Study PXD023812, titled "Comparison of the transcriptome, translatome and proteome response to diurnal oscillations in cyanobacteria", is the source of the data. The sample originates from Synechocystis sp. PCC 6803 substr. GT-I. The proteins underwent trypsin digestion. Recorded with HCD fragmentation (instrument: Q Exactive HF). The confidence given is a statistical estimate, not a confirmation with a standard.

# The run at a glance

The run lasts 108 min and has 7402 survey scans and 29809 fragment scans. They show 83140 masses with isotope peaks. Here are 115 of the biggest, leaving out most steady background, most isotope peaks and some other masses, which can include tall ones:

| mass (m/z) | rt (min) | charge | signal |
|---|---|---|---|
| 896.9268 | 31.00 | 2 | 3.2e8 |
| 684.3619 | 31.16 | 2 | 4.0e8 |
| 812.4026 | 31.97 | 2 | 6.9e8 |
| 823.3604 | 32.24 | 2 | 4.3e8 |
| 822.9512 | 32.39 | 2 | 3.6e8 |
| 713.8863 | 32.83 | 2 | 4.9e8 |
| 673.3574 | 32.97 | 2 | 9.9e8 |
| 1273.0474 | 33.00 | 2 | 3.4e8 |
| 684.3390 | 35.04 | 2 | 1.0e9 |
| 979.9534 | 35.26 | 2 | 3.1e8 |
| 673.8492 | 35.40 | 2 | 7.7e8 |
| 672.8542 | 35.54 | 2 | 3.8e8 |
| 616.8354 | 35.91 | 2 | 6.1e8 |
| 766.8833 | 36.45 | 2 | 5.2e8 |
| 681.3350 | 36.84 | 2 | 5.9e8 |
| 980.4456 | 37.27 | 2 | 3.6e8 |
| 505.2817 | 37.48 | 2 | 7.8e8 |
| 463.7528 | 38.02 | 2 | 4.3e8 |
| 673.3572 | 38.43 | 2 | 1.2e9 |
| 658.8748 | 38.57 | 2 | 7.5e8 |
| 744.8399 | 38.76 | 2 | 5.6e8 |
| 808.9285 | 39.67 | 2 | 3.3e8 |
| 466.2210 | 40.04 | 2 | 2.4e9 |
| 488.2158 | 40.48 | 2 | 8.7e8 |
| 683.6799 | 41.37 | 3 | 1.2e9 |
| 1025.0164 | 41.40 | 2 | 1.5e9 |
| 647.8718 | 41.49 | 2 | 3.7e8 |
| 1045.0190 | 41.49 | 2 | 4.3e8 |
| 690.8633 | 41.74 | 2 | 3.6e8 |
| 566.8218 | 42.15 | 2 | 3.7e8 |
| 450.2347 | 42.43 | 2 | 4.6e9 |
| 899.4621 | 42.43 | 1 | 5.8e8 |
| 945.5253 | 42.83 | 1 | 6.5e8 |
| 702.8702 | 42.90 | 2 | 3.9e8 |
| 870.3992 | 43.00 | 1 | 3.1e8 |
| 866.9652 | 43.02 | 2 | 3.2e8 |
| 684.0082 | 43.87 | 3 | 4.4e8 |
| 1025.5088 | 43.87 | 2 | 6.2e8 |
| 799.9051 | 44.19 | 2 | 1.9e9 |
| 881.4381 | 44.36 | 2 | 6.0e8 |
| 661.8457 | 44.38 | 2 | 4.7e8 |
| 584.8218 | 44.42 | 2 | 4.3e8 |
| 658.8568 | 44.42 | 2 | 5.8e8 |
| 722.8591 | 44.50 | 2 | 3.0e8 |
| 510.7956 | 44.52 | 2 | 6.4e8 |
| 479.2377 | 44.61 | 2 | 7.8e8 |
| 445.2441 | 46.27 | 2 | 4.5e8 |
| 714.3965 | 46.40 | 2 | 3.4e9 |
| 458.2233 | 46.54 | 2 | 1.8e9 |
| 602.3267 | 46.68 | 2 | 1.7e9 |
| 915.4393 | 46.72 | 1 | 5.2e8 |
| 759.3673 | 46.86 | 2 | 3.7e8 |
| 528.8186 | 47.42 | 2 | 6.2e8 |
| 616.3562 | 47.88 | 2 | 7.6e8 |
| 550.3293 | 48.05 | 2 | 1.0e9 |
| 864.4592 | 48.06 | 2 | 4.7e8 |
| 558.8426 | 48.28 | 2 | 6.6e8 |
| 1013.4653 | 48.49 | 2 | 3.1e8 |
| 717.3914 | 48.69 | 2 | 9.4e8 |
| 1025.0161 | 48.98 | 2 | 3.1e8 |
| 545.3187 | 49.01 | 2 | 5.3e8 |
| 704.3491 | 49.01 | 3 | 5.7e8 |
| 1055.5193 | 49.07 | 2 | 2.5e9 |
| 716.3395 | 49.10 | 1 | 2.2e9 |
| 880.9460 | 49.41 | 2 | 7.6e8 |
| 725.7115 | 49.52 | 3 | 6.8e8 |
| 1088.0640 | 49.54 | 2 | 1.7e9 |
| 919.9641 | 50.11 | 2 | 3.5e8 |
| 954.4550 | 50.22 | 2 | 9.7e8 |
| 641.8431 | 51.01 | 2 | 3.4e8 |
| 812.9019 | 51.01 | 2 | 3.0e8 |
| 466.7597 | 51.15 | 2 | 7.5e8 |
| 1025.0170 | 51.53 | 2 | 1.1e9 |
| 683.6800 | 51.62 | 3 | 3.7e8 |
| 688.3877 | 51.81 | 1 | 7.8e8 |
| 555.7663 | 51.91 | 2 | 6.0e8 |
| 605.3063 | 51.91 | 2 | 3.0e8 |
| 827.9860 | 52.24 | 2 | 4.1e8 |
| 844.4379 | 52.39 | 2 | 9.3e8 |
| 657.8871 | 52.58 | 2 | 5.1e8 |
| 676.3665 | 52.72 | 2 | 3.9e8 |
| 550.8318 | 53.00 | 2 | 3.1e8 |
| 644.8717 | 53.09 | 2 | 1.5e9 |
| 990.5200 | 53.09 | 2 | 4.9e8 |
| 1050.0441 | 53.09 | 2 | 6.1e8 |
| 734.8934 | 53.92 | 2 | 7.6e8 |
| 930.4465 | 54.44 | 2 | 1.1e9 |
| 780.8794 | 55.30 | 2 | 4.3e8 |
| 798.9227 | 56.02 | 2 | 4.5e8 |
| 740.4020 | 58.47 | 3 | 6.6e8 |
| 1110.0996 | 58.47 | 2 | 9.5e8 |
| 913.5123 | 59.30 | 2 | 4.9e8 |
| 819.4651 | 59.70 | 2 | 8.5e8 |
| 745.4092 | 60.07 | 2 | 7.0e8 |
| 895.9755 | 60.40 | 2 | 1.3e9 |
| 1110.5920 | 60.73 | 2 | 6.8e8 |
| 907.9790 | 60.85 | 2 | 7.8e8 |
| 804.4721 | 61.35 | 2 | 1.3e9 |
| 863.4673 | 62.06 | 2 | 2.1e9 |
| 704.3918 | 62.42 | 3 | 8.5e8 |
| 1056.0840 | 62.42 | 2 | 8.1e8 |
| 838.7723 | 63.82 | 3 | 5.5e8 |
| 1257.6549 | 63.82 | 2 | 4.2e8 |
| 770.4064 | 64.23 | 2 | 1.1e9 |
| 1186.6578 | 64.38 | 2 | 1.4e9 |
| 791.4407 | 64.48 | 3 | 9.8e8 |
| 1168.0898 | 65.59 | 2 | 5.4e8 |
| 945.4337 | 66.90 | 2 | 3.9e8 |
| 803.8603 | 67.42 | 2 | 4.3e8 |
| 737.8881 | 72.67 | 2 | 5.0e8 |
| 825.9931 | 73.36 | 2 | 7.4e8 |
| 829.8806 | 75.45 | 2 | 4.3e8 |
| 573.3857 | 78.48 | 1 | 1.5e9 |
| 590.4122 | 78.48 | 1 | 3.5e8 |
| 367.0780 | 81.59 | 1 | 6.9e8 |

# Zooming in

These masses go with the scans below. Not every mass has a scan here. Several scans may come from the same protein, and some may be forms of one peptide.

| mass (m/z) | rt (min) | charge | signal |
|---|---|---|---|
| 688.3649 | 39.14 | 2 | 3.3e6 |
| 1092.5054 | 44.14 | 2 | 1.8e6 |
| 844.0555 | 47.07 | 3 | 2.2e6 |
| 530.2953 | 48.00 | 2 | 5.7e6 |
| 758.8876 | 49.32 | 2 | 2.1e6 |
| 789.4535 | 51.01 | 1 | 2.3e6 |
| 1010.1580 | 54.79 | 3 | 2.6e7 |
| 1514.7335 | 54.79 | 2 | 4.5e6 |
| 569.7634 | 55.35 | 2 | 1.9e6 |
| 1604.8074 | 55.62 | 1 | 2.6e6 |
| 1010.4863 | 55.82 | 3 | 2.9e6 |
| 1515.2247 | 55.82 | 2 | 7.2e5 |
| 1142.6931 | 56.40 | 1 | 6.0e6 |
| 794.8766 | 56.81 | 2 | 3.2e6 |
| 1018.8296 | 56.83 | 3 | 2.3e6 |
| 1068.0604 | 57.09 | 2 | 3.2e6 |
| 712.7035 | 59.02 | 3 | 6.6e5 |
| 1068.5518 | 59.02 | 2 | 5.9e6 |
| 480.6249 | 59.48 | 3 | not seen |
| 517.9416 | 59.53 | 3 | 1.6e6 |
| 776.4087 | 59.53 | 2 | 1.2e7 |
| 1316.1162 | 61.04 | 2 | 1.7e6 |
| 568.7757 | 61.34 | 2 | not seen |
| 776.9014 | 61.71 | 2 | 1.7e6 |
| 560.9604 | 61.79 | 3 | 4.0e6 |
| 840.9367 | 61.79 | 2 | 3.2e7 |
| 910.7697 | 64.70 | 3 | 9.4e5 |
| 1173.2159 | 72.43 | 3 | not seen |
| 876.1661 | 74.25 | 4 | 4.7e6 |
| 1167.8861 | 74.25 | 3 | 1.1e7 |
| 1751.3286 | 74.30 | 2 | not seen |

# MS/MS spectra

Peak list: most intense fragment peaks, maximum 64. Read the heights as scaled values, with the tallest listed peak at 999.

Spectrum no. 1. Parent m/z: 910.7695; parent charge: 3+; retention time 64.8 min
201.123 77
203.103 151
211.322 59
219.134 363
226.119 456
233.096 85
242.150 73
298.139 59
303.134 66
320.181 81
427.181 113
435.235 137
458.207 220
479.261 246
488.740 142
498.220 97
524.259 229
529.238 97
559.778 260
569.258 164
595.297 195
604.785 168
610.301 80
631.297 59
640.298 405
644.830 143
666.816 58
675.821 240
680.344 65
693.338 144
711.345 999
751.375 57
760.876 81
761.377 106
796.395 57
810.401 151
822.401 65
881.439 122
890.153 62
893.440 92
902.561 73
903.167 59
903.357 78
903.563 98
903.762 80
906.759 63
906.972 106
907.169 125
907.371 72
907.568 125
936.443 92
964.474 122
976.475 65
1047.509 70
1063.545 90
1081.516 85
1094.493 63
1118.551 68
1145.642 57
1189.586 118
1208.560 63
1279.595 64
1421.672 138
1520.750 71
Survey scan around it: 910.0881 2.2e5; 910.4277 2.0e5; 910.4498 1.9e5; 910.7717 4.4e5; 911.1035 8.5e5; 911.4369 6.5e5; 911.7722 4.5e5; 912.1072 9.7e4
Call: MTPQPGVPAEEAAAAVAAESSTGTWTTV, 0.90
Source protein: Ribulose bisphosphate carboxylase large chain (cbbL, P54205)
Ions assigned: 711.345 = b7 | 219.134 = y2 | 479.261 = internal-PQPGV | 458.207 = b4 | 569.258 = internal-PAEEAA | 693.338 = b7-H2O | 1421.672 = b15 | 427.181 = internal-PAEE | 498.220 = internal-PAEEA | 233.096 = b2 | 320.181 = y3 | 201.123 = y2-H2O | 242.150 = internal-AAV | 1520.750 = b16 | 1279.595 = b13 | 1208.560 = b12 | 298.139 = internal-PAE

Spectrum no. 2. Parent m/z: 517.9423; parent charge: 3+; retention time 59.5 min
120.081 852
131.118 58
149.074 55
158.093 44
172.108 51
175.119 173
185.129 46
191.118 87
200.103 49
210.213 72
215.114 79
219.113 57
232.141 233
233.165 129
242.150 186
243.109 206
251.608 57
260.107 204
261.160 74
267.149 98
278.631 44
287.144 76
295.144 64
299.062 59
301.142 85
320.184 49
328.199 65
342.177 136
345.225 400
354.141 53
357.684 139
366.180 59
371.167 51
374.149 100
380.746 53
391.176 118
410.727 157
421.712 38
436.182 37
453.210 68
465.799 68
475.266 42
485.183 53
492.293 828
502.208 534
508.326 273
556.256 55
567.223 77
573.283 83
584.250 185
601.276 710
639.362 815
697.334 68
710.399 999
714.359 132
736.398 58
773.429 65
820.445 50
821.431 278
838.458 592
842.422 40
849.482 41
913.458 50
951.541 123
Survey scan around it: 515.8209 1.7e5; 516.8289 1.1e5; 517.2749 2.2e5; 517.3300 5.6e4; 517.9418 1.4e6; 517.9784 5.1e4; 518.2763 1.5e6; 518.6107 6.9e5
Call: MQNQVLQAFFLGR, 0.99
Source protein: Thylakoid protein sll1769 (sll1769, P73628)
Ions assigned: 710.399 = y6 | 120.081 = imm(F) | 492.293 = y4 | 639.362 = y5 | 601.276 = b5 | 838.458 = y7 | 502.208 = b4 | 345.225 = y3 | 821.431 = y7-NH3 | 232.141 = y2 | 243.109 = internal-QN | 260.107 = b2 | 242.150 = internal-LQ | 584.250 = b5-NH3 | 175.119 = y1 | 342.177 = internal-NQV | 714.359 = b6 | 233.165 = internal-FL-CO | 951.541 = y8 | 374.149 = b3 | 267.149 = internal-FF-CO | 191.118 = internal-AF-CO | 573.283 = a5 | 215.114 = y2-NH3 | 261.160 = internal-FL | 697.334 = b6-NH3 | 328.199 = y3-NH3 | 295.144 = internal-FF | 366.180 = internal-AFF | 219.113 = internal-AF | 485.183 = b4-NH3 | 371.167 = internal-QNQ | 172.108 = internal-QA-CO | 913.458 = b8 | 320.184 = y5^2 | 200.103 = internal-QA | 158.093 = y1-NH3 | 475.266 = y4-NH3 | 842.422 = b7

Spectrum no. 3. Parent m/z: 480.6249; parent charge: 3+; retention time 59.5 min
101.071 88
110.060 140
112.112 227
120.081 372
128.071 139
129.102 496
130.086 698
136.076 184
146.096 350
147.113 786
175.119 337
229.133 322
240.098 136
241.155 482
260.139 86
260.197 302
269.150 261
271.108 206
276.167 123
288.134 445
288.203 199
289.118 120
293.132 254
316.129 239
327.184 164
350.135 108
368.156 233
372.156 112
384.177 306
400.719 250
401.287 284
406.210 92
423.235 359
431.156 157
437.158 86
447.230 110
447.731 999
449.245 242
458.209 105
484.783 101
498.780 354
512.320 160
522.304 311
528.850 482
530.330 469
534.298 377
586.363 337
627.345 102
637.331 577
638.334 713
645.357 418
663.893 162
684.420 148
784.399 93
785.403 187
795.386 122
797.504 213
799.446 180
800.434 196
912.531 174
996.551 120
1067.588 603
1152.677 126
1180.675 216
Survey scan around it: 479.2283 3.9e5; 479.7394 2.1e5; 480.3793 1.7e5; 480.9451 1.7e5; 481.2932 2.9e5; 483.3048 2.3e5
Call: no confident match

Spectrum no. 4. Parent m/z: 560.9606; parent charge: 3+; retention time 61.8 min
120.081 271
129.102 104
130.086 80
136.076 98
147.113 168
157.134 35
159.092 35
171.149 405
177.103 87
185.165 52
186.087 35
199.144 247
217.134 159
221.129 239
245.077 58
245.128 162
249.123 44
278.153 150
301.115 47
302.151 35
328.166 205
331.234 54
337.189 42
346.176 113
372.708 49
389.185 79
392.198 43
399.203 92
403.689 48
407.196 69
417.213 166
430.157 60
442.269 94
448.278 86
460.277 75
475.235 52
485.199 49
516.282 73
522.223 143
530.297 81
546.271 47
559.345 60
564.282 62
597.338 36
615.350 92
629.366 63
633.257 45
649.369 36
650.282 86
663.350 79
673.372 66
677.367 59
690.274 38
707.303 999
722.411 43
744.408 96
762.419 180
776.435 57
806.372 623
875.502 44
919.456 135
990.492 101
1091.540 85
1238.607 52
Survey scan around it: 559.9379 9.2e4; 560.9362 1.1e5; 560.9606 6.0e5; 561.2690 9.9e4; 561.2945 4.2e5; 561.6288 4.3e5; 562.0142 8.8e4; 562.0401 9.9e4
Call: VVFPFTAIVGQDEMK, 0.99
Source protein: Magnesium-chelatase subunit ChlI (chlI, P51634)
Ions assigned: 707.303 = y6 | 806.372 = y7 | 171.149 = a2 | 120.081 = imm(F) | 199.144 = b2 | 221.129 = internal-FT-CO | 328.166 = internal-PFT-H2O | 762.419 = b7 | 147.113 = y1 | 417.213 = internal-PFTA | 245.128 = internal-FP | 217.134 = internal-FP-CO | 278.153 = y2 | 522.223 = y4 | 919.456 = y8 | 346.176 = internal-PFT | 129.102 = y1-H2O | 990.492 = y9 | 744.408 = b7-H2O | 650.282 = y5 | 1091.540 = y10 | 530.297 = internal-PFTAI | 130.086 = y1-NH3 | 389.185 = y3-H2O | 407.196 = y3 | 673.372 = b6-H2O | 629.366 = internal-PFTAIV | 430.157 = internal-GQDE | 245.077 = internal-DE | 1238.607 = y11 | 403.689 = y7^2 | 546.271 = y10^2 | 301.115 = internal-GQD | 633.257 = y5-NH3 | 875.502 = b8 | 249.123 = internal-FT | 392.198 = internal-FPF | 690.274 = y6-NH3 | 186.087 = internal-GQ

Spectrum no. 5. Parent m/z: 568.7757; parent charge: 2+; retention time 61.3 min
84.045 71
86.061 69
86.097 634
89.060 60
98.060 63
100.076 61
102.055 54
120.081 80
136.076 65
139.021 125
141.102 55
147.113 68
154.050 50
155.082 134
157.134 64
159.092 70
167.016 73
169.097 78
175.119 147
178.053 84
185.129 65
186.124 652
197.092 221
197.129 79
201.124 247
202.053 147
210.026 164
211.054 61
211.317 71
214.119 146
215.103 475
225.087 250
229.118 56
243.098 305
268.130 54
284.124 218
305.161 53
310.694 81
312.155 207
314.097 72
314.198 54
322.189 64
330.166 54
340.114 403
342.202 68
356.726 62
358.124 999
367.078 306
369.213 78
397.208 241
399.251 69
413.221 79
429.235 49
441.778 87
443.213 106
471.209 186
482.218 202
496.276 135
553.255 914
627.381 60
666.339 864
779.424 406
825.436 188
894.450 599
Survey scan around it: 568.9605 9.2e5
Call: (+26.02)-DTDLLAC(+57.02)FR, 0.90
Source protein: Ribulose bisphosphate carboxylase large chain (cbbL, P54205)
Ions assigned: 358.124 = b3 | 553.255 = y4 | 666.339 = y5 | 86.097 = imm(L/I) | 894.450 = y7 | 215.103 = a2 | 779.424 = y6 | 340.114 = b3-H2O | 243.098 = b2 | 225.087 = b2-H2O | 201.124 = internal-DL-CO | 312.155 = internal-TDL-H2O | 482.218 = y3 | 471.209 = b4 | 175.119 = y1 | 443.213 = a4 | 120.081 = imm(F) | 342.202 = internal-DLL | 185.129 = internal-LA | 322.189 = y2 | 157.134 = internal-LA-CO | 229.118 = internal-DL | 330.166 = internal-TDL | 305.161 = y2-NH3

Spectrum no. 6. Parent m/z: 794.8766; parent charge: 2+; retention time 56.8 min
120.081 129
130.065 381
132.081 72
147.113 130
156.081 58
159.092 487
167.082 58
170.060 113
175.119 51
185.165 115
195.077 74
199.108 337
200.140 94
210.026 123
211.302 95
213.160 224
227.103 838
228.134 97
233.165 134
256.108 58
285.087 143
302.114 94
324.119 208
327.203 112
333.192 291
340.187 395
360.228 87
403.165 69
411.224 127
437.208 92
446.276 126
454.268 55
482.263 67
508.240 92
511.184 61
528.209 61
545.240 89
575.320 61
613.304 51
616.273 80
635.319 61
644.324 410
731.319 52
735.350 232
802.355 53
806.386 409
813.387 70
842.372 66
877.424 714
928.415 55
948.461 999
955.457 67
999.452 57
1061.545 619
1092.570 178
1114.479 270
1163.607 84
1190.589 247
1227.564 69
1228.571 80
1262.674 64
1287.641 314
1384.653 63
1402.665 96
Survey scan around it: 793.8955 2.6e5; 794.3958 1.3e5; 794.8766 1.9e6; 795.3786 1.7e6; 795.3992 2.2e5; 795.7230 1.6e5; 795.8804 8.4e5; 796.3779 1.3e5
Call: WS(+27.99)PELAAAC(+57.02)ELWK, 0.90
Source protein: Ribulose bisphosphate carboxylase large chain (cbbL, P54205)
Ions assigned: 948.461 = y8 | 227.103 = internal-PE | 877.424 = y7 | 1061.545 = y9 | 159.092 = imm(W) | 644.324 = y11^2 | 806.386 = y6 | 340.187 = internal-PEL | 199.108 = internal-PE-CO | 1287.641 = y11 | 333.192 = y2 | 1190.589 = y10 | 735.350 = y5 | 147.113 = y1 | 411.224 = internal-PELA | 446.276 = y3 | 327.203 = internal-LAAA | 1402.665 = y12 | 302.114 = b2 | 403.165 = internal-C(+57.02)EL | 482.263 = internal-PELAA | 1384.653 = y12-H2O | 575.320 = y4 | 635.319 = y11-H2O^2 | 528.209 = b4

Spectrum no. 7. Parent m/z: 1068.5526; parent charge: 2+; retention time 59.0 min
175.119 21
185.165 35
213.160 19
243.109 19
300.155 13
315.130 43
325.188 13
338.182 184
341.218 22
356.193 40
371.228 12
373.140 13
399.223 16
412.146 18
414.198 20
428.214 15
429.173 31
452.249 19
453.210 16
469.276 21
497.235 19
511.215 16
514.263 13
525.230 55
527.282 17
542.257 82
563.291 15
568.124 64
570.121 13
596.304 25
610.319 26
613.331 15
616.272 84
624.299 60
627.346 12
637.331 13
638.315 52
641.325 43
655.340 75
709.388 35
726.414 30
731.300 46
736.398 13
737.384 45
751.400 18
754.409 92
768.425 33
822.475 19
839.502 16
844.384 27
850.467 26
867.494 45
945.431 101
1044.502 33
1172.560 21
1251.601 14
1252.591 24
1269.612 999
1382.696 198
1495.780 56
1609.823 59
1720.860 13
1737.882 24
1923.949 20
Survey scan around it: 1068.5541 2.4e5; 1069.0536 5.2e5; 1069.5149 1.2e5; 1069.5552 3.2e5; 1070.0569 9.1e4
Call: IVN(+0.98)AQNLLPQVTIDYDYR, 0.98
Source protein: Magnesium-chelatase subunit ChlI (chlI, P51634)
Ions assigned: 1269.612 = y10 | 1382.696 = y11 | 338.182 = y2 | 945.431 = y7 | 754.409 = b7 | 616.272 = y4 | 624.299 = b6-NH3 | 1609.823 = y13 | 1495.780 = y12 | 731.300 = y5 | 737.384 = b7-NH3 | 867.494 = b8 | 315.130 = internal-N(+0.98)AQ | 641.325 = b6 | 356.193 = internal-QNL | 185.165 = a2 | 1044.502 = y8 | 429.173 = internal-N(+0.98)AQN | 726.414 = a7 | 844.384 = y6 | 850.467 = b8-NH3 | 1252.591 = y10-NH3 | 1737.882 = y14 | 341.218 = internal-NLL | 469.276 = internal-QNLL | 1172.560 = y9 | 175.119 = y1 | 1923.949 = y16 | 414.198 = internal-VN(+0.98)AQ | 213.160 = b2 | 243.109 = internal-QN | 527.282 = b5 | 399.223 = b4 | 839.502 = a8 | 453.210 = y3 | 613.331 = a6 | 1251.601 = y10-H2O | 1720.860 = y14-NH3 | 325.188 = internal-PQV | 736.398 = b7-H2O | 371.228 = a4

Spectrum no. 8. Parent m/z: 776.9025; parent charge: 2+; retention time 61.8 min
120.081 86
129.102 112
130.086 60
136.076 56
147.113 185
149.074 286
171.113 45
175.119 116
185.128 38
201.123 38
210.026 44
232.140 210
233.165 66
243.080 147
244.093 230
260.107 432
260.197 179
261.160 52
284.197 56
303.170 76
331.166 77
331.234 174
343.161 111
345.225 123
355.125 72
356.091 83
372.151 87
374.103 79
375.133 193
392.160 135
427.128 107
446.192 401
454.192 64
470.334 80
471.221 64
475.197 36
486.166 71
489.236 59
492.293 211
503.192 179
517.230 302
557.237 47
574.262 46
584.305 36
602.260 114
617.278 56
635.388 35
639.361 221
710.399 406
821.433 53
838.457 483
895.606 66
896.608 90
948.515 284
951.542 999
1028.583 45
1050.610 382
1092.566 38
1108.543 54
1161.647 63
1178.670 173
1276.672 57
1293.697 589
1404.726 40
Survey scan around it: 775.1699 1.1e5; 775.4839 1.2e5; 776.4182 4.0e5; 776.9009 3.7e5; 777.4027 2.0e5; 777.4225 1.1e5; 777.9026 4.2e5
Compared with scan 2, the neutral mass is about 0.99 Da heavier. Recurring here: that scan's y1, y2, y3, y4, y5, y6, y7 and y8. Moved by the same mass: that scan's b3 to 375.133, b4 to 503.192, b5 to 602.260.
Call: MQN(+0.98)QVLQAFFLGR, 0.99
Source protein: Thylakoid protein sll1769 (sll1769, P73628)
Ions assigned: 951.542 = y8 | 1293.697 = y11 | 838.457 = y7 | 260.107 = b2 | 710.399 = y6 | 1050.610 = y9 | 244.093 = internal-QN(+0.98) | 639.361 = y5 | 492.293 = y4 | 232.140 = y2 | 375.133 = b3 | 503.192 = b4 | 1178.670 = y10 | 243.080 = b2-NH3 | 345.225 = y3 | 175.119 = y1 | 602.260 = b5 | 343.161 = internal-N(+0.98)QV | 372.151 = internal-QN(+0.98)Q | 120.081 = imm(F) | 486.166 = b4-NH3 | 233.165 = internal-FL-CO | 471.221 = internal-QN(+0.98)QV | 1161.647 = y10-NH3 | 1276.672 = y11-NH3 | 821.433 = y7-NH3 | 261.160 = internal-FL | 574.262 = a5 | 171.113 = internal-LG | 1404.726 = y12-NH3 | 475.197 = a4

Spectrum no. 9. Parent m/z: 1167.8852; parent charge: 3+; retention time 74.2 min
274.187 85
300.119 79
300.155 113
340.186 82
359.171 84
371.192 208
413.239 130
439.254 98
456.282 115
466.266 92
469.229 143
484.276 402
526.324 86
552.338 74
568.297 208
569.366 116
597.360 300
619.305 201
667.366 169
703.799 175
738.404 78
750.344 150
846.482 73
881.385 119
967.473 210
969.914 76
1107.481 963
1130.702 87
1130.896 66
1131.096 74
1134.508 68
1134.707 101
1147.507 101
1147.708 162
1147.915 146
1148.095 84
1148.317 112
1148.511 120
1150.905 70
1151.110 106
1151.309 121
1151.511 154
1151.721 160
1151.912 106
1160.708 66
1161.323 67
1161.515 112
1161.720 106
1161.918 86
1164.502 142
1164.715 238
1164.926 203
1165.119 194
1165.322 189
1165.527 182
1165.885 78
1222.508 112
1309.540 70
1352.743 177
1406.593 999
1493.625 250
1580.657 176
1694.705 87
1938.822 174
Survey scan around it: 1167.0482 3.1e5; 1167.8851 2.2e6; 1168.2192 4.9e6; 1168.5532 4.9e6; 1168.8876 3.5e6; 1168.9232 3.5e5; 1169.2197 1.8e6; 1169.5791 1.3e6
Call: ALADLLPEIEVVANDPFNSSPSDPEMMSEEVR, 0.90
Source protein: Magnesium-chelatase subunit ChlI (chlI, P51634)
Ions assigned: 1406.593 = y12 | 1107.481 = y9 | 484.276 = b5 | 597.360 = b6 | 1493.625 = y13 | 568.297 = internal-PEIEV | 371.192 = b4 | 619.305 = y5 | 1580.657 = y14 | 703.799 = y12^2 | 1938.822 = y17 | 667.366 = internal-PEIEVV | 750.344 = y6 | 469.229 = internal-PEIE | 413.239 = internal-LADL | 881.385 = y7 | 569.366 = a6 | 456.282 = a5 | 300.155 = internal-LAD | 1222.508 = y10 | 439.254 = internal-DLLP | 466.266 = b5-H2O | 1694.705 = y15 | 274.187 = y2 | 359.171 = internal-PFN | 340.186 = internal-LPE | 300.119 = internal-PSD | 969.914 = y17^2 | 1309.540 = y11

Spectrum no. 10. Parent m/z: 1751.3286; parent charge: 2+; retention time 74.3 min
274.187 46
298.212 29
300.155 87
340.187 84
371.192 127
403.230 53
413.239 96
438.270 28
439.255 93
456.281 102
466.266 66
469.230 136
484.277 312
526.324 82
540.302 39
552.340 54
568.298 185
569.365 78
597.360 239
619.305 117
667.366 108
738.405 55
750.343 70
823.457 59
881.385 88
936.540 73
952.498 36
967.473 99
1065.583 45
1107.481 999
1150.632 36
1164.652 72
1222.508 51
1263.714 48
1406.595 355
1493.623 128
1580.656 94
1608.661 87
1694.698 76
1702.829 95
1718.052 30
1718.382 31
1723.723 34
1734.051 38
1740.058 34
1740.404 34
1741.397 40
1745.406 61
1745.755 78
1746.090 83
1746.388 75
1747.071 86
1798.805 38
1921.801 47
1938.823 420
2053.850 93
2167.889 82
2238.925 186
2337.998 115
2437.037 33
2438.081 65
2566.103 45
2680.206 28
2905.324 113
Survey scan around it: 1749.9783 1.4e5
The same neutral mass as scan 9, at another charge and at about the same time. The peaks in common include that scan's y7, y9, y10, y12, y13, y14, y15 and y17.
Call: ALADLLPEIEVVANDPFNSSPSDPEMMSEEVR, 0.99
Source protein: Magnesium-chelatase subunit ChlI (chlI, P51634)
Ions assigned: 1107.481 = y9 | 1938.823 = y17 | 1406.595 = y12 | 484.277 = b5 | 597.360 = b6 | 2238.925 = y20 | 568.298 = internal-PEIEV | 469.230 = internal-PEIE | 1493.623 = y13 | 371.192 = b4 | 619.305 = y5 | 2337.998 = y21 | 667.366 = internal-PEIEVV | 456.281 = a5 | 413.239 = internal-LADL | 1580.656 = y14 | 2053.850 = y18 | 439.255 = internal-DLLP | 881.385 = y7 | 300.155 = internal-LAD | 340.187 = internal-LPE | 2167.889 = y19 | 569.365 = a6 | 1694.698 = y15 | 936.540 = b9 | 1164.652 = b11 | 750.343 = y6 | 466.266 = b5-H2O | 823.457 = b8 | 403.230 = y3 | 1222.508 = y10 | 1263.714 = b12 | 1921.801 = y17-NH3 | 274.187 = y2 | 2566.103 = y23 | 1065.583 = b10

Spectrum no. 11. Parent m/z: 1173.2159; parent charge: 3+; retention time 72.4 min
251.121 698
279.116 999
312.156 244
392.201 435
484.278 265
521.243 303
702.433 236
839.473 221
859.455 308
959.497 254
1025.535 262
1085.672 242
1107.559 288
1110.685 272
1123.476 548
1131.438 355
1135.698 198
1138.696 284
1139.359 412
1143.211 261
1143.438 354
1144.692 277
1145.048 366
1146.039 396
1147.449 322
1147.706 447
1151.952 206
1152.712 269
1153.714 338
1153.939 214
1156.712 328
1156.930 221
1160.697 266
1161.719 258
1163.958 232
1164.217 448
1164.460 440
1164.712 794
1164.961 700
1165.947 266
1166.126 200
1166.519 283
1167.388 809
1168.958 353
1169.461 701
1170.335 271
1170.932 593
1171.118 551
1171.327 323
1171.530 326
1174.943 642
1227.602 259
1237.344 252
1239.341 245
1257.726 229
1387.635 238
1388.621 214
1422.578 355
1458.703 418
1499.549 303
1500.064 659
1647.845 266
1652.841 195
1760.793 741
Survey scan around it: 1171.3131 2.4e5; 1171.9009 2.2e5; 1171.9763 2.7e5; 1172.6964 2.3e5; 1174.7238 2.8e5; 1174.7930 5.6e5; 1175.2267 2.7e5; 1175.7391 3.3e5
Call: ALADLLPEIEVVANDPFNSSPSDPEMM(+15.99)SEEVR, 0.30 or ALADLLPEIEVVANDPFNSSPSDPEM(+15.99)MSEEVR, 0.25
Too few site-determining ions to place the modification firmly.
Source protein: Magnesium-chelatase subunit ChlI (chlI, P51634), if the peptide is right
Ions assigned for the first candidate: 1123.476 = y9 | 1422.578 = y12 | 484.278 = b5

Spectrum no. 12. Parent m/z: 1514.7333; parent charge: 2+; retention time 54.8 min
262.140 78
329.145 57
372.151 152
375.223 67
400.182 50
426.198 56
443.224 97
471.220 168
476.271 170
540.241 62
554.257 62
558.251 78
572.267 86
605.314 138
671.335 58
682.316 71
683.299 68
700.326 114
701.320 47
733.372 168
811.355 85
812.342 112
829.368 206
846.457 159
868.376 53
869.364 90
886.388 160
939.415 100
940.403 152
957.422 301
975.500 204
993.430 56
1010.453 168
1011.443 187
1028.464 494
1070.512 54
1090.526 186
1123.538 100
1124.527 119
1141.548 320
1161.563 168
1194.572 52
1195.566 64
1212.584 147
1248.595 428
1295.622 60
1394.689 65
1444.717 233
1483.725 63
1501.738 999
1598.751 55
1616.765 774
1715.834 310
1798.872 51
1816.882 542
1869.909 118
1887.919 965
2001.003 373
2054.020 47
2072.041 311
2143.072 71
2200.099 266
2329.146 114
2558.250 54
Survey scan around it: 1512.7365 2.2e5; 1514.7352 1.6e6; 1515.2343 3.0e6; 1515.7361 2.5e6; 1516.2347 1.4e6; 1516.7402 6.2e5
Call: AANDVTQEGAAIATVDGPVSADELQETLDK, 0.99
Source protein: Thylakoid protein sll1769 (sll1769, P73628)
Ions assigned: 1501.738 = y14 | 1887.919 = y18 | 1616.765 = y15 | 1816.882 = y17 | 1028.464 = b11 | 1248.595 = y11 | 2001.003 = y19 | 1141.548 = b12 | 2072.041 = y20 | 1715.834 = y16 | 957.422 = b10 | 2200.099 = y22 | 1444.717 = y13 | 829.368 = b8 | 975.500 = y8 | 1011.443 = b11-NH3 | 1090.526 = y9 | 476.271 = y4 | 733.372 = y6 | 1161.563 = y10 | 471.220 = b5 | 1010.453 = b11-H2O | 886.388 = b9 | 846.457 = y7 | 940.403 = b10-NH3 | 372.151 = b4 | 1212.584 = b13 | 605.314 = y5 | 1124.527 = b12-NH3 | 1869.909 = y18-H2O | 2329.146 = y23 | 700.326 = b7 | 812.342 = b8-NH3 | 939.415 = b10-H2O | 1123.538 = b12-H2O | 443.224 = a5 | 869.364 = b9-NH3 | 572.267 = b6 | 811.355 = b8-H2O | 262.140 = y2 | 682.316 = b7-H2O | 2143.072 = y21 | 683.299 = b7-NH3 | 375.223 = y3 | 1394.689 = b15-H2O | 1195.566 = b13-NH3 | 1483.725 = y14-H2O | 554.257 = b6-H2O | 1295.622 = b14-H2O | 329.145 = internal-NDV | 1598.751 = y15-H2O | 2558.250 = y25 | 868.376 = b9-H2O | 1194.572 = b13-H2O | 1798.872 = y17-H2O | 400.182 = internal-ANDV | 2054.020 = y20-H2O

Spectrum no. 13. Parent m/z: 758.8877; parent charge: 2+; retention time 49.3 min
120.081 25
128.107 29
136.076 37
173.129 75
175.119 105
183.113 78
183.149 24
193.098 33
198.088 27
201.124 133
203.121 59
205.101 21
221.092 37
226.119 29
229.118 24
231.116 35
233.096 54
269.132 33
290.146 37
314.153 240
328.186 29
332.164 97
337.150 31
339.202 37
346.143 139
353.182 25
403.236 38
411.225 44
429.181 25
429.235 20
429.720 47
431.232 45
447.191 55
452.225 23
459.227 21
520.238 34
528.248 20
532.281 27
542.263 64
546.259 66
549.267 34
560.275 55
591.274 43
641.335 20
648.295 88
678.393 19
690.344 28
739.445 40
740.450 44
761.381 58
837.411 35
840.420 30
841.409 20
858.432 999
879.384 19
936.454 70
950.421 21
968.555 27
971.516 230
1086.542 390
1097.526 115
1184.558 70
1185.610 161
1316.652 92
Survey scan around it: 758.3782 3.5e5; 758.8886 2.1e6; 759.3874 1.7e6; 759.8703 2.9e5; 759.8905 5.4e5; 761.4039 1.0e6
Call: VTMVDLPLGATEDR, 0.99
Source protein: Magnesium-chelatase subunit ChlI (chlI, P51634)
Ions assigned: 858.432 = y8 | 1086.542 = y10 | 314.153 = b3-H2O | 971.516 = y9 | 1185.610 = y11 | 346.143 = internal-MVD | 201.124 = b2 | 175.119 = y1 | 332.164 = b3 | 1316.652 = y12 | 648.295 = y6 | 183.113 = b2-H2O | 173.129 = a2 | 546.259 = b5 | 203.121 = internal-MV-CO | 761.381 = y7 | 447.191 = internal-TMVD | 233.096 = internal-TM | 429.720 = y8^2 | 431.232 = b4 | 591.274 = y5 | 403.236 = a4 | 290.146 = y2 | 339.202 = internal-PLGA | 231.116 = internal-MV | 520.238 = y4 | 840.420 = y8-H2O | 328.186 = internal-VDL | 229.118 = internal-DL | 205.101 = internal-TM-CO | 459.227 = internal-MVDL | 841.409 = y8-NH3 | 641.335 = b6-H2O | 528.248 = b5-H2O
Likely also present: GYISPYFVTDAER (2+), giving 221.092 = b2 | 690.344 = y6 | 837.411 = y7 | 1097.526 = y9 | 1184.558 = y10

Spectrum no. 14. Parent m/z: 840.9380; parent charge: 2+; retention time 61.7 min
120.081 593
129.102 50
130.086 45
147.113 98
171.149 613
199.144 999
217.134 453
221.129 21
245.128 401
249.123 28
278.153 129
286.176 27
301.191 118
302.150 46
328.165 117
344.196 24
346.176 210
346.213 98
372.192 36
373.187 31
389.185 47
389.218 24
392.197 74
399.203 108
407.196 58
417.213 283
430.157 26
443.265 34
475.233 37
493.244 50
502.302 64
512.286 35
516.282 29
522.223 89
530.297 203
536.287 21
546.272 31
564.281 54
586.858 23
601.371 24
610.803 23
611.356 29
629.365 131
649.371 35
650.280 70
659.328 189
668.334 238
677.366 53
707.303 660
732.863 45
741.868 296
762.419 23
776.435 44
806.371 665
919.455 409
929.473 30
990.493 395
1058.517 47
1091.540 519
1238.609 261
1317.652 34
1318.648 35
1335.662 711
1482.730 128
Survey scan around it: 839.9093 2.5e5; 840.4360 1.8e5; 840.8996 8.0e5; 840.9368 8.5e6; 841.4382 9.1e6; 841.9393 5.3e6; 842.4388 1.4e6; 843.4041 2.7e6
The same neutral mass as scan 4, at another charge and at about the same time. The peaks in common include scan 4's y5, y6, y7, y8, y9, y10, y10^2 and y11.
Call: VVFPFTAIVGQDEMK, 0.99
Source protein: Magnesium-chelatase subunit ChlI (chlI, P51634)
Ions assigned: 199.144 = b2 | 1335.662 = y12 | 806.371 = y7 | 707.303 = y6 | 171.149 = a2 | 120.081 = imm(F) | 1091.540 = y10 | 217.134 = internal-FP-CO | 919.455 = y8 | 245.128 = internal-FP | 990.493 = y9 | 741.868 = y13^2 | 417.213 = internal-PFTA | 1238.609 = y11 | 668.334 = y12^2 | 346.176 = internal-PFT | 530.297 = internal-PFTAI | 659.328 = y12-H2O^2 | 629.365 = internal-PFTAIV | 278.153 = y2 | 1482.730 = y13 | 328.165 = internal-PFT-H2O | 147.113 = y1 | 346.213 = b3 | 522.223 = y4 | 392.197 = internal-FPF | 650.280 = y5 | 407.196 = y3 | 129.102 = y1-H2O | 493.244 = internal-FPFT | 389.185 = y3-H2O | 732.863 = y13-H2O^2 | 130.086 = y1-NH3 | 1318.648 = y12-H2O iso1 | 1317.652 = y12-H2O | 443.265 = b4 | 546.272 = y10^2 | 249.123 = internal-FT | 286.176 = internal-TAI | 430.157 = internal-GQDE | 344.196 = internal-VFP | 610.803 = y11-H2O^2 | 762.419 = b7 | 221.129 = internal-FT-CO

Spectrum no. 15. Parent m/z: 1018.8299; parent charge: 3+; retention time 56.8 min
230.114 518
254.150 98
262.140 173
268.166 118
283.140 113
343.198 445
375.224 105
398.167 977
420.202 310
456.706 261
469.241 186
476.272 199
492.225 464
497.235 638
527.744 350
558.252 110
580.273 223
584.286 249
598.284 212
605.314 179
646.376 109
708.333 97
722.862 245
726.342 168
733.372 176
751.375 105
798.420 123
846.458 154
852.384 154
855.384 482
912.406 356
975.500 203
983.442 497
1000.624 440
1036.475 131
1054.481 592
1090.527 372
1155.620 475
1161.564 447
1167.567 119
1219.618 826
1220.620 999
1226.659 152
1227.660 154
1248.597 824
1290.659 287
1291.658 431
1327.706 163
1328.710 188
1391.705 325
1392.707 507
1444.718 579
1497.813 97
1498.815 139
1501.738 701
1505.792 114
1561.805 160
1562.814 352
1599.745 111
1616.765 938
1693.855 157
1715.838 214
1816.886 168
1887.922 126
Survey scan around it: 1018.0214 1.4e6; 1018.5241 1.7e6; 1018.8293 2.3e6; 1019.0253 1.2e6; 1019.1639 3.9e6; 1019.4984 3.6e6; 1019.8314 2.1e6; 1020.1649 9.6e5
Compared with scan 12, this peptide measures about 26.02 Da heavier. The peaks in common include that scan's y10, y11, y13, y14, y15, y16, y17 and y18. Moved by the same mass: scan 12's b4 to 398.167, b5 to 497.235, b6 to 598.284, b7 to 726.342, b8 to 855.384.
Call: (+26.02)-AANDVTQEGAAIATVDGPVSADELQETLDK, 0.65
Source protein: Thylakoid protein sll1769 (sll1769, P73628), if the peptide is right
Ions assigned: 398.167 = b4 | 1616.765 = y15 | 1248.597 = y11 | 1501.738 = y14 | 497.235 = b5 | 1054.481 = b11 | 1444.718 = y13 | 230.114 = internal-TQ | 983.442 = b10 | 855.384 = b8 | 1161.564 = y10 | 1090.527 = y9 | 912.406 = b9 | 722.862 = y13^2 | 580.273 = b6-H2O | 1715.838 = y16 | 598.284 = b6 | 975.500 = y8 | 476.272 = y4 | 469.241 = a5 | 605.314 = y5 | 733.372 = y6 | 262.140 = y2 | 726.342 = b7 | 1816.886 = y17 | 846.458 = y7 | 1036.475 = b11-H2O | 1887.922 = y18 | 1167.567 = b12 | 283.140 = b3 | 1599.745 = y15-NH3 | 751.375 = y14^2 | 375.224 = y3 | 254.150 = internal-GPV | 708.333 = b7-H2O

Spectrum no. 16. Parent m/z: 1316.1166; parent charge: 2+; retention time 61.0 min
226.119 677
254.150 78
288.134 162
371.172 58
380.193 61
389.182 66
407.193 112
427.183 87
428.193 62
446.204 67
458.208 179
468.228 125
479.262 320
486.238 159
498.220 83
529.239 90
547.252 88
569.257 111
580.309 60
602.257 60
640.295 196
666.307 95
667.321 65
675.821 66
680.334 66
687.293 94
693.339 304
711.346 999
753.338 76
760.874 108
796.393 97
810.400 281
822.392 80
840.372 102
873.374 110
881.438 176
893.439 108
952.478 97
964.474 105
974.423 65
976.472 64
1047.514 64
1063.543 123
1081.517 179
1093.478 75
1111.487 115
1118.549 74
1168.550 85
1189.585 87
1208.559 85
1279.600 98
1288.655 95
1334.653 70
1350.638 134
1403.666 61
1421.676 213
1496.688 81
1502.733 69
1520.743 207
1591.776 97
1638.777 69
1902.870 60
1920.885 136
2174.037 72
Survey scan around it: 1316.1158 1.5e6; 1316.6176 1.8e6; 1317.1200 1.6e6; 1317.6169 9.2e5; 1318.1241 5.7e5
Compared with scan 1, this peptide measures about 99.07 Da lighter. The peaks in common include scan 1's b4, b7, b12, b13, b15 and b16.
Call: MTPQPGVPAEEAAAAVAAESSTGTWTT, 0.90
Source protein: Ribulose bisphosphate carboxylase large chain (cbbL, P54205)
Ions assigned: 711.346 = b7 | 226.119 = internal-PQ | 479.262 = internal-PQPGV | 693.339 = b7-H2O | 1421.676 = b15 | 1520.743 = b16 | 458.208 = b4 | 288.134 = internal-TW | 1920.885 = y20 | 1350.638 = b14 | 1111.487 = y11 | 407.193 = y3 | 569.257 = internal-PAEEAA | 840.372 = y8 | 1279.600 = b13 | 1591.776 = b17 | 666.307 = y6 | 547.252 = y5-H2O | 427.183 = internal-PAEE | 1208.559 = b12 | 498.220 = internal-PAEEA | 254.150 = internal-PGV | 753.338 = y7 | 1093.478 = y11-H2O | 2174.037 = y23 | 1502.733 = b16-H2O | 446.204 = internal-TGTW | 389.182 = y3-H2O | 380.193 = internal-PQPG | 1403.666 = b15-H2O | 1902.870 = y20-H2O

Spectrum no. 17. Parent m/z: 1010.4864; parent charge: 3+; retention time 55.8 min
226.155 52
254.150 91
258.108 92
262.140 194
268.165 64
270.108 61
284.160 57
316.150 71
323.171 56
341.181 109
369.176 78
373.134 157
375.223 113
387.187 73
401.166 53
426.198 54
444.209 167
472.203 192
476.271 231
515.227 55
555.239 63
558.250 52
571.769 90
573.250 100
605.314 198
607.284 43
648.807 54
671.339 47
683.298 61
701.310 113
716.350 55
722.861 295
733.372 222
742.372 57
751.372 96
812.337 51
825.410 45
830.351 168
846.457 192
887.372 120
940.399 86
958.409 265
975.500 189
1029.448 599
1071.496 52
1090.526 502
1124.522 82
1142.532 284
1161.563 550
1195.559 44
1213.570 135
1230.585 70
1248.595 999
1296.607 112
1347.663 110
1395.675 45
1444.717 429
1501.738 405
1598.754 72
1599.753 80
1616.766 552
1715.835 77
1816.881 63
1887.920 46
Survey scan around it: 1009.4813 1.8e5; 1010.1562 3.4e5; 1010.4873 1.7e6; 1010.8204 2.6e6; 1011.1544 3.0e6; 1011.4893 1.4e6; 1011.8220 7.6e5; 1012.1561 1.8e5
Against scan 12, this peptide measures about 0.99 Da heavier. Recurring here: that scan's y10, y11, y13, y14, y15, y16, y17 and y18. Moved by the same mass: scan 12's b4 to 373.134, b5 to 472.203, b6 to 573.250, b7 to 701.310, b8 to 830.351.
Call: AAN(+0.98)DVTQEGAAIATVDGPVSADELQETLDK, 0.95
Source protein: Thylakoid protein sll1769 (sll1769, P73628)
Ions assigned: 1248.595 = y11 | 1029.448 = b11 | 1616.766 = y15 | 1161.563 = y10 | 1090.526 = y9 | 1444.717 = y13 | 1501.738 = y14 | 722.861 = y13^2 | 1142.532 = b12 | 958.409 = b10 | 476.271 = y4 | 733.372 = y6 | 605.314 = y5 | 262.140 = y2 | 846.457 = y7 | 472.203 = b5 | 975.500 = y8 | 830.351 = b8 | 444.209 = a5 | 373.134 = b4 | 1213.570 = b13 | 887.372 = b9 | 701.310 = b7 | 375.223 = y3 | 1296.607 = b14-H2O | 1347.663 = y12 | 341.181 = internal-GPVS | 573.250 = b6 | 751.372 = y14^2 | 258.108 = b3 | 254.150 = internal-GPV | 940.399 = b10-H2O | 1124.522 = b12-H2O | 1599.753 = y15-H2O iso1 | 369.176 = internal-VDGP | 1715.835 = y16 | 387.187 = internal-ATVD | 1598.754 = y15-H2O | 316.150 = internal-DVT | 1230.585 = y11-H2O | 555.239 = b6-H2O | 1816.881 = y17 | 683.298 = b7-H2O | 270.108 = internal-DGP | 742.372 = y14-H2O^2 | 284.160 = internal-PVS | 716.350 = y6-NH3 | 401.166 = internal-AN(+0.98)DV | 812.337 = b8-H2O | 1887.920 = y18 | 1395.675 = b15-H2O | 1195.559 = b13-H2O

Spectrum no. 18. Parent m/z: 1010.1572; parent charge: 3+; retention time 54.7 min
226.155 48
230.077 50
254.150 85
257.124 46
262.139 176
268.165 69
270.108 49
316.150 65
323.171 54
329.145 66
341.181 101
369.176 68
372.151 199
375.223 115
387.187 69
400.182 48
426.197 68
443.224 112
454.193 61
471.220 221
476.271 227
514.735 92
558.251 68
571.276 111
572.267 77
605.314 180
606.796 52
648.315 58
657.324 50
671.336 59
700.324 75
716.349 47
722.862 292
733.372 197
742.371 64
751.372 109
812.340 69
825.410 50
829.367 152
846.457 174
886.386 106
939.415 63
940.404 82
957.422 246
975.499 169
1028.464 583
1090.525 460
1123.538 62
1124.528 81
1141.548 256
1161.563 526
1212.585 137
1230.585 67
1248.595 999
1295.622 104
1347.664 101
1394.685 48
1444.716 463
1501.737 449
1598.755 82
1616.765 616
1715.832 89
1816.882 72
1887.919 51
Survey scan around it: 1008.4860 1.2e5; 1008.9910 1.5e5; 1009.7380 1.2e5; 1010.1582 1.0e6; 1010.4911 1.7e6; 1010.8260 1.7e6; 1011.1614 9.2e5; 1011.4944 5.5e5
The same neutral mass as scan 12, in a different charge state and at about the same time. Shared peaks include that scan's y10, y11, y13, y14, y15, y16, y17 and y18.
Call: AANDVTQEGAAIATVDGPVSADELQETLDK, 0.99
Source protein: Thylakoid protein sll1769 (sll1769, P73628)
Ions assigned: 1248.595 = y11 | 1616.765 = y15 | 1028.464 = b11 | 1161.563 = y10 | 1444.716 = y13 | 1090.525 = y9 | 1501.737 = y14 | 722.862 = y13^2 | 1141.548 = b12 | 957.422 = b10 | 476.271 = y4 | 471.220 = b5 | 372.151 = b4 | 733.372 = y6 | 605.314 = y5 | 262.139 = y2 | 846.457 = y7 | 975.499 = y8 | 829.367 = b8 | 1212.585 = b13 | 375.223 = y3 | 443.224 = a5 | 751.372 = y14^2 | 886.386 = b9 | 1295.622 = b14-H2O | 341.181 = internal-GPVS | 1347.664 = y12 | 1715.832 = y16 | 254.150 = internal-GPV | 1598.755 = y15-H2O | 940.404 = b10-NH3 | 1124.528 = b12-NH3 | 572.267 = b6 | 700.324 = b7 | 1816.882 = y17 | 812.340 = b8-NH3 | 387.187 = internal-ATVD | 369.176 = internal-VDGP | 1230.585 = y11-H2O | 329.145 = internal-NDV | 316.150 = internal-DVT | 742.371 = y14-H2O^2 | 939.415 = b10-H2O | 1123.538 = b12-H2O | 454.193 = b5-NH3 | 1887.919 = y18 | 230.077 = internal-ND | 270.108 = internal-DGP | 1394.685 = b15-H2O | 400.182 = internal-ANDV | 716.349 = y6-NH3 | 257.124 = b3

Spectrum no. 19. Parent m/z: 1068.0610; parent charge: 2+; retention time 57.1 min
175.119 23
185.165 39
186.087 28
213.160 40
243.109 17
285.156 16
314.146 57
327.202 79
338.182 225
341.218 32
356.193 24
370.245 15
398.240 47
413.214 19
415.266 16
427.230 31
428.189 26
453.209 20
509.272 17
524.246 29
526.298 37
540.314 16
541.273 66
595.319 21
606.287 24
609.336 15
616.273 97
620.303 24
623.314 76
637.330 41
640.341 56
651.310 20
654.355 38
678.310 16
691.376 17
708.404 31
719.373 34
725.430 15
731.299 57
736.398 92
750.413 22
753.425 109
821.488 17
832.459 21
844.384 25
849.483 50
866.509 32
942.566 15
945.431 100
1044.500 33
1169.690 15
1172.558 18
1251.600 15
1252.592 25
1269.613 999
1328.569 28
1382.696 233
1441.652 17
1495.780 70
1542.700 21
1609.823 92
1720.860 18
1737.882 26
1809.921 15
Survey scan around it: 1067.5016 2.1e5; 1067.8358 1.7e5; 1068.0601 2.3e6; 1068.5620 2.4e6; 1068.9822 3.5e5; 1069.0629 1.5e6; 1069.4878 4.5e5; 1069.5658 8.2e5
Relative to scan 7, the neutral mass is about 0.98 Da lighter. Shared peaks include that scan's y7, y8, y9, y10, y11, y12, y13 and y14. Shifted by that mass: that scan's b4 to 398.240, b5 to 526.298, b6 to 640.341, b7 to 753.425, b8 to 866.509.
Call: IVNAQNLLPQVTIDYDYR, 0.99
Source protein: Magnesium-chelatase subunit ChlI (chlI, P51634)
Ions assigned: 1269.613 = y10 | 1382.696 = y11 | 338.182 = y2 | 753.425 = b7 | 945.431 = y7 | 616.273 = y4 | 736.398 = b7-NH3 | 1609.823 = y13 | 327.202 = b3 | 623.314 = b6-NH3 | 1495.780 = y12 | 314.146 = internal-NAQ | 731.299 = y5 | 640.341 = b6 | 849.483 = b8-NH3 | 398.240 = b4 | 213.160 = b2 | 185.165 = a2 | 526.298 = b5 | 1044.500 = y8 | 866.509 = b8 | 341.218 = internal-NLL | 427.230 = internal-AQNL | 186.087 = internal-NA | 428.189 = internal-NAQN | 1737.882 = y14 | 1252.592 = y10-NH3 | 844.384 = y6 | 356.193 = internal-QNL | 175.119 = y1 | 453.209 = y3 | 413.214 = internal-VNAQ | 1172.558 = y9 | 1720.860 = y14-NH3 | 509.272 = b5-NH3 | 243.109 = internal-QN | 285.156 = internal-VNA | 725.430 = a7 | 370.245 = a4 | 1251.600 = y10-H2O

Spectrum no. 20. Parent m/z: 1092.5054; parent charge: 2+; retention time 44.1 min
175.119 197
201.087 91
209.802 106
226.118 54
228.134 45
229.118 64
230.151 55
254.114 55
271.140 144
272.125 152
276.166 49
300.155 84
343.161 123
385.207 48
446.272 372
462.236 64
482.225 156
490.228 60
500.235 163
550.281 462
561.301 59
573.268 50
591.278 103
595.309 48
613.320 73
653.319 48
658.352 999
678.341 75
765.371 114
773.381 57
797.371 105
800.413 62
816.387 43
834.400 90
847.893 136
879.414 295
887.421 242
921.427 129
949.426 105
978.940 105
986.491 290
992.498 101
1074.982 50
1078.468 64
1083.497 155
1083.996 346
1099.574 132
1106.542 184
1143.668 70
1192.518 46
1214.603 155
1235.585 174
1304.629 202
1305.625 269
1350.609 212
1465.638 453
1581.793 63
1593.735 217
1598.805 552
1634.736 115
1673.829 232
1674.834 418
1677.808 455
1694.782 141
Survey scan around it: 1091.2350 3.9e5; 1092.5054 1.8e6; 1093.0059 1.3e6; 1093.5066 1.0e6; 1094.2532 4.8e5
Call: GGLDFTKDDENINSQPFMR, 0.99
Source protein: Ribulose bisphosphate carboxylase large chain (cbbL, P54205)
Ions assigned: 550.281 = y4 | 1465.638 = y12 | 1083.996 = p-NH3^2 | 879.414 = y7 | 1593.735 = y13 | 1350.609 = y11 | 175.119 = y1 | 1106.542 = y9 | 1235.585 = y10 | 1083.497 = p-H2O^2 | 1694.782 = y14 | 847.893 = y14^2 | 921.427 = y15^2 | 343.161 = b4 | 1634.736 = b15 | 765.371 = y6 | 949.426 = b9 | 797.371 = y13^2 | 978.940 = y16^2 | 591.278 = b6 | 992.498 = y8 | 834.400 = b8 | 678.341 = y5 | 462.236 = a5 | 229.118 = internal-LD | 1078.468 = b10 | 490.228 = b5 | 230.151 = internal-TK | 226.118 = internal-QP | 573.268 = b6-H2O | 1192.518 = b11 | 228.134 = b3 | 816.387 = b8-H2O

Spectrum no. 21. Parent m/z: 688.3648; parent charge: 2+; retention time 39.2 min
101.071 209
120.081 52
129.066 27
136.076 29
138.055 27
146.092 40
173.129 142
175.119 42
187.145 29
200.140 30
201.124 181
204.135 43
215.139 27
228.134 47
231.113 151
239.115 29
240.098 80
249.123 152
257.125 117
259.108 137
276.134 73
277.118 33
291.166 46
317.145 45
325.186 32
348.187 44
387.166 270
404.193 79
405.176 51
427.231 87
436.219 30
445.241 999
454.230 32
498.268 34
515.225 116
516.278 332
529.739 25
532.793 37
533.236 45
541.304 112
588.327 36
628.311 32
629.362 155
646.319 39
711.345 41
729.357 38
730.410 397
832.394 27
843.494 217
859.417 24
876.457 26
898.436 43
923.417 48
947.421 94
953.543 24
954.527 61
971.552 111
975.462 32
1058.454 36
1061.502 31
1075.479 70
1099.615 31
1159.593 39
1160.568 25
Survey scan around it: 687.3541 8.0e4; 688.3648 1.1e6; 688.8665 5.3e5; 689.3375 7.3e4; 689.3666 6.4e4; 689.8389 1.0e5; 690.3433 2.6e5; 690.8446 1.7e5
Call: EFQQLTLAPGSGK, 0.99
Source protein: Aspartate carbamoyltransferase catalytic subunit (pyrB, P74163)
Ions assigned: 445.241 = y5 | 730.410 = y8 | 516.278 = y6 | 387.166 = b3-H2O | 843.494 = y9 | 101.071 = imm(Q) | 629.362 = y7 | 249.123 = a2 | 259.108 = b2-H2O | 257.125 = internal-QQ | 515.225 = b4-H2O | 541.304 = y11-H2O^2 | 971.552 = y10 | 427.231 = y5-H2O | 404.193 = internal-FQQ | 276.134 = internal-FQ | 954.527 = y10-NH3 | 120.081 = imm(F) | 405.176 = b3 | 291.166 = y3 | 533.236 = b4 | 348.187 = y4 | 204.135 = y2 | 646.319 = b5 | 729.357 = b6-H2O | 498.268 = y6-H2O | 277.118 = b2 | 628.311 = b5-H2O | 1099.615 = y11 | 187.145 = internal-LT-CO | 215.139 = internal-LT | 953.543 = y10-H2O

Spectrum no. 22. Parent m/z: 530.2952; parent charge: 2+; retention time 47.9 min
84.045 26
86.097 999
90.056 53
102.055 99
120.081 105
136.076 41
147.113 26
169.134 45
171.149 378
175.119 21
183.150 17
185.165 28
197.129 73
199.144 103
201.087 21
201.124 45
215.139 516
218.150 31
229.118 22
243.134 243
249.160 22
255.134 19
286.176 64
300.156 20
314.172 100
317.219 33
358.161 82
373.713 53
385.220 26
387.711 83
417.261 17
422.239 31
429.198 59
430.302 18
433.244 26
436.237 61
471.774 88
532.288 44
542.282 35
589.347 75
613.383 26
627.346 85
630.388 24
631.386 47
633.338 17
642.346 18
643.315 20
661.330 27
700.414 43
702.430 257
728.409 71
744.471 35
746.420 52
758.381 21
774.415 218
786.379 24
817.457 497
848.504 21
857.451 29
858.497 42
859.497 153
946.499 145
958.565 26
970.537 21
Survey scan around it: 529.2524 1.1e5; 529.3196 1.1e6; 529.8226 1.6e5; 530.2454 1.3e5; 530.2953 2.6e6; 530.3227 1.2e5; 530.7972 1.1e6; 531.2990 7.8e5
Call: LEDIRFPVA, 0.99
Source protein: Ribulose bisphosphate carboxylase large chain (cbbL, P54205)
Ions assigned: 86.097 = imm(L/I) | 215.139 = a2 | 817.457 = y7 | 702.430 = y6 | 243.134 = b2 | 774.415 = b6 | 946.499 = y8 | 120.081 = imm(F) | 102.055 = imm(E) | 627.346 = b5 | 387.711 = b6^2 | 358.161 = b3 | 589.347 = y5 | 197.129 = internal-PV | 286.176 = y3 | 436.237 = b7^2 | 90.056 = y1 | 746.420 = a6 | 169.134 = internal-PV-CO | 201.124 = internal-DI-CO | 532.288 = internal-DIRF | 385.220 = internal-DIR | 84.045 = imm(E-H2O) | 433.244 = y4 | 229.118 = internal-DI | 970.537 = b8 | 417.261 = internal-IRF

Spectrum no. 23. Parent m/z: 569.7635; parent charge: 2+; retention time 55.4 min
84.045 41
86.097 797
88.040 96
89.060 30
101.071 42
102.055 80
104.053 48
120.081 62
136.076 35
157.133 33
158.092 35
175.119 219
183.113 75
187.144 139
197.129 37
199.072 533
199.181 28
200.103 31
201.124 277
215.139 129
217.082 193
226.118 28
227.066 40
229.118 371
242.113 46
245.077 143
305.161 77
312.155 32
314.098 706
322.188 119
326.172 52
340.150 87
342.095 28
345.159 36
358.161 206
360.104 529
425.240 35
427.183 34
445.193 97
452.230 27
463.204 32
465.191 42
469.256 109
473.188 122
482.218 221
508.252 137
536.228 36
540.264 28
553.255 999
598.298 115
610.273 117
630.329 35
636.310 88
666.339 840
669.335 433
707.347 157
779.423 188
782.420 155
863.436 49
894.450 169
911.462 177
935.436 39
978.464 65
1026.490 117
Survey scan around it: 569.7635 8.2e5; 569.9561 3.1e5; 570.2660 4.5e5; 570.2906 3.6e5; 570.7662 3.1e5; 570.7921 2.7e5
Against scan 5, this peptide measures about 1.98 Da heavier. Recurring here: scan 5's y1, y2, y3, y4, y5, y6 and y7. Shifted by that mass: scan 5's b2 to 245.077, b3 to 360.104, b4 to 473.188.
Call: (+27.99)-DTDLLAC(+57.02)FR, 0.70 or DT(+27.99)DLLAC(+57.02)FR, 0.20
Too few site-determining ions to place the modification firmly.
Source protein: Ribulose bisphosphate carboxylase large chain (cbbL, P54205)
Ions assigned for the first candidate: 553.255 = y4 | 666.339 = y5 | 86.097 = imm(L/I) | 360.104 = b3 | 229.118 = internal-DL | 201.124 = internal-DL-CO | 482.218 = y3 | 175.119 = y1 | 217.082 = a2 | 779.423 = y6 | 894.450 = y7 | 245.077 = b2 | 473.188 = b4 | 322.188 = y2 | 445.193 = a4 | 88.040 = imm(D) | 305.161 = y2-NH3 | 978.464 = y8-NH3 | 120.081 = imm(F) | 465.191 = y3-NH3 | 227.066 = b2-H2O | 536.228 = y4-NH3 | 345.159 = internal-LAC(+57.02) | 158.092 = y1-NH3 | 342.095 = b3-H2O

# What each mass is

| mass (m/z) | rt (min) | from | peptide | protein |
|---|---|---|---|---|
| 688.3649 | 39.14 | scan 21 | EFQQLTLAPGSGK | pyrB |
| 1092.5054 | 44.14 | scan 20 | GGLDFTKDDENINSQPFMR | cbbL |
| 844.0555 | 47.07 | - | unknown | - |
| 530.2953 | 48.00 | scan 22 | LEDIRFPVA | cbbL |
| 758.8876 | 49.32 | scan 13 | VTMVDLPLGATEDR | chlI |
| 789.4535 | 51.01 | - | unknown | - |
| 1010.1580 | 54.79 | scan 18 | AANDVTQEGAAIATVDGPVSADELQETLDK | sll1769 |
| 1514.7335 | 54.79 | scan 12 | AANDVTQEGAAIATVDGPVSADELQETLDK | sll1769 |
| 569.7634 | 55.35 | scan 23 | (+27.99)-DTDLLAC(+57.02)FR (site uncertain) | cbbL |
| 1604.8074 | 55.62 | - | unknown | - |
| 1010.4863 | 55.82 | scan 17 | AAN(+0.98)DVTQEGAAIATVDGPVSADELQETLDK | sll1769 |
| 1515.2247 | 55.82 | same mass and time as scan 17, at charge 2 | AAN(+0.98)DVTQEGAAIATVDGPVSADELQETLDK | sll1769 |
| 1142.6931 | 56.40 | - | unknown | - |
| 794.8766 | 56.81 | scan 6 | WS(+27.99)PELAAAC(+57.02)ELWK | cbbL |
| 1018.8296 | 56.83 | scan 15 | (+26.02)-AANDVTQEGAAIATVDGPVSADELQETLDK (uncertain) | sll1769, if the peptide is right |
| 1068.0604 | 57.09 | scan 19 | IVNAQNLLPQVTIDYDYR | chlI |
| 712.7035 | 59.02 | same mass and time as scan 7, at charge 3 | IVN(+0.98)AQNLLPQVTIDYDYR | chlI |
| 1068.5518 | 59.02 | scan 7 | IVN(+0.98)AQNLLPQVTIDYDYR | chlI |
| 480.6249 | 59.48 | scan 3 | unknown | - |
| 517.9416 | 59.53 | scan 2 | MQNQVLQAFFLGR | sll1769 |
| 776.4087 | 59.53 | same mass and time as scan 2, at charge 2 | MQNQVLQAFFLGR | sll1769 |
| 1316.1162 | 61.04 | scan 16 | MTPQPGVPAEEAAAAVAAESSTGTWTT | cbbL |
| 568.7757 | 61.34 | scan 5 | (+26.02)-DTDLLAC(+57.02)FR | cbbL |
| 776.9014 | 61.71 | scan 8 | MQN(+0.98)QVLQAFFLGR | sll1769 |
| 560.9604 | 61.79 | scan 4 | VVFPFTAIVGQDEMK | chlI |
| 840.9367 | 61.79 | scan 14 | VVFPFTAIVGQDEMK | chlI |
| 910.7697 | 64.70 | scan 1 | MTPQPGVPAEEAAAAVAAESSTGTWTTV | cbbL |
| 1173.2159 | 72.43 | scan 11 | ALADLLPEIEVVANDPFNSSPSDPEMM(+15.99)SEEVR (only a guess) | chlI, if the peptide is right |
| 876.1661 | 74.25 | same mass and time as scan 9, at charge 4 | ALADLLPEIEVVANDPFNSSPSDPEMMSEEVR | chlI |
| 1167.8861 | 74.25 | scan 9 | ALADLLPEIEVVANDPFNSSPSDPEMMSEEVR | chlI |
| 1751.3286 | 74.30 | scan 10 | ALADLLPEIEVVANDPFNSSPSDPEMMSEEVR | chlI |

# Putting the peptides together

- Scans 1, 5, 6, 16, 20, 22 and 23: 6 peptides of Ribulose bisphosphate carboxylase large chain (cbbL, P54205). These scans cover residues 28-64, 130-138, 190-208 and 446-458 of its 470 residues.
- Scans 2, 8, 12, 17 and 18: 2 peptides of Thylakoid protein sll1769 (sll1769, P73628). These scans cover residues 1-13 and 56-85 of its 105 residues. Scan 15 may belong here too.
- Scans 4, 7, 9, 10, 13, 14 and 19: 4 peptides of Magnesium-chelatase subunit ChlI (chlI, P51634). These scans cover residues 14-28, 59-90, 106-119 and 258-275 of its 357 residues. Scan 11 may belong here too.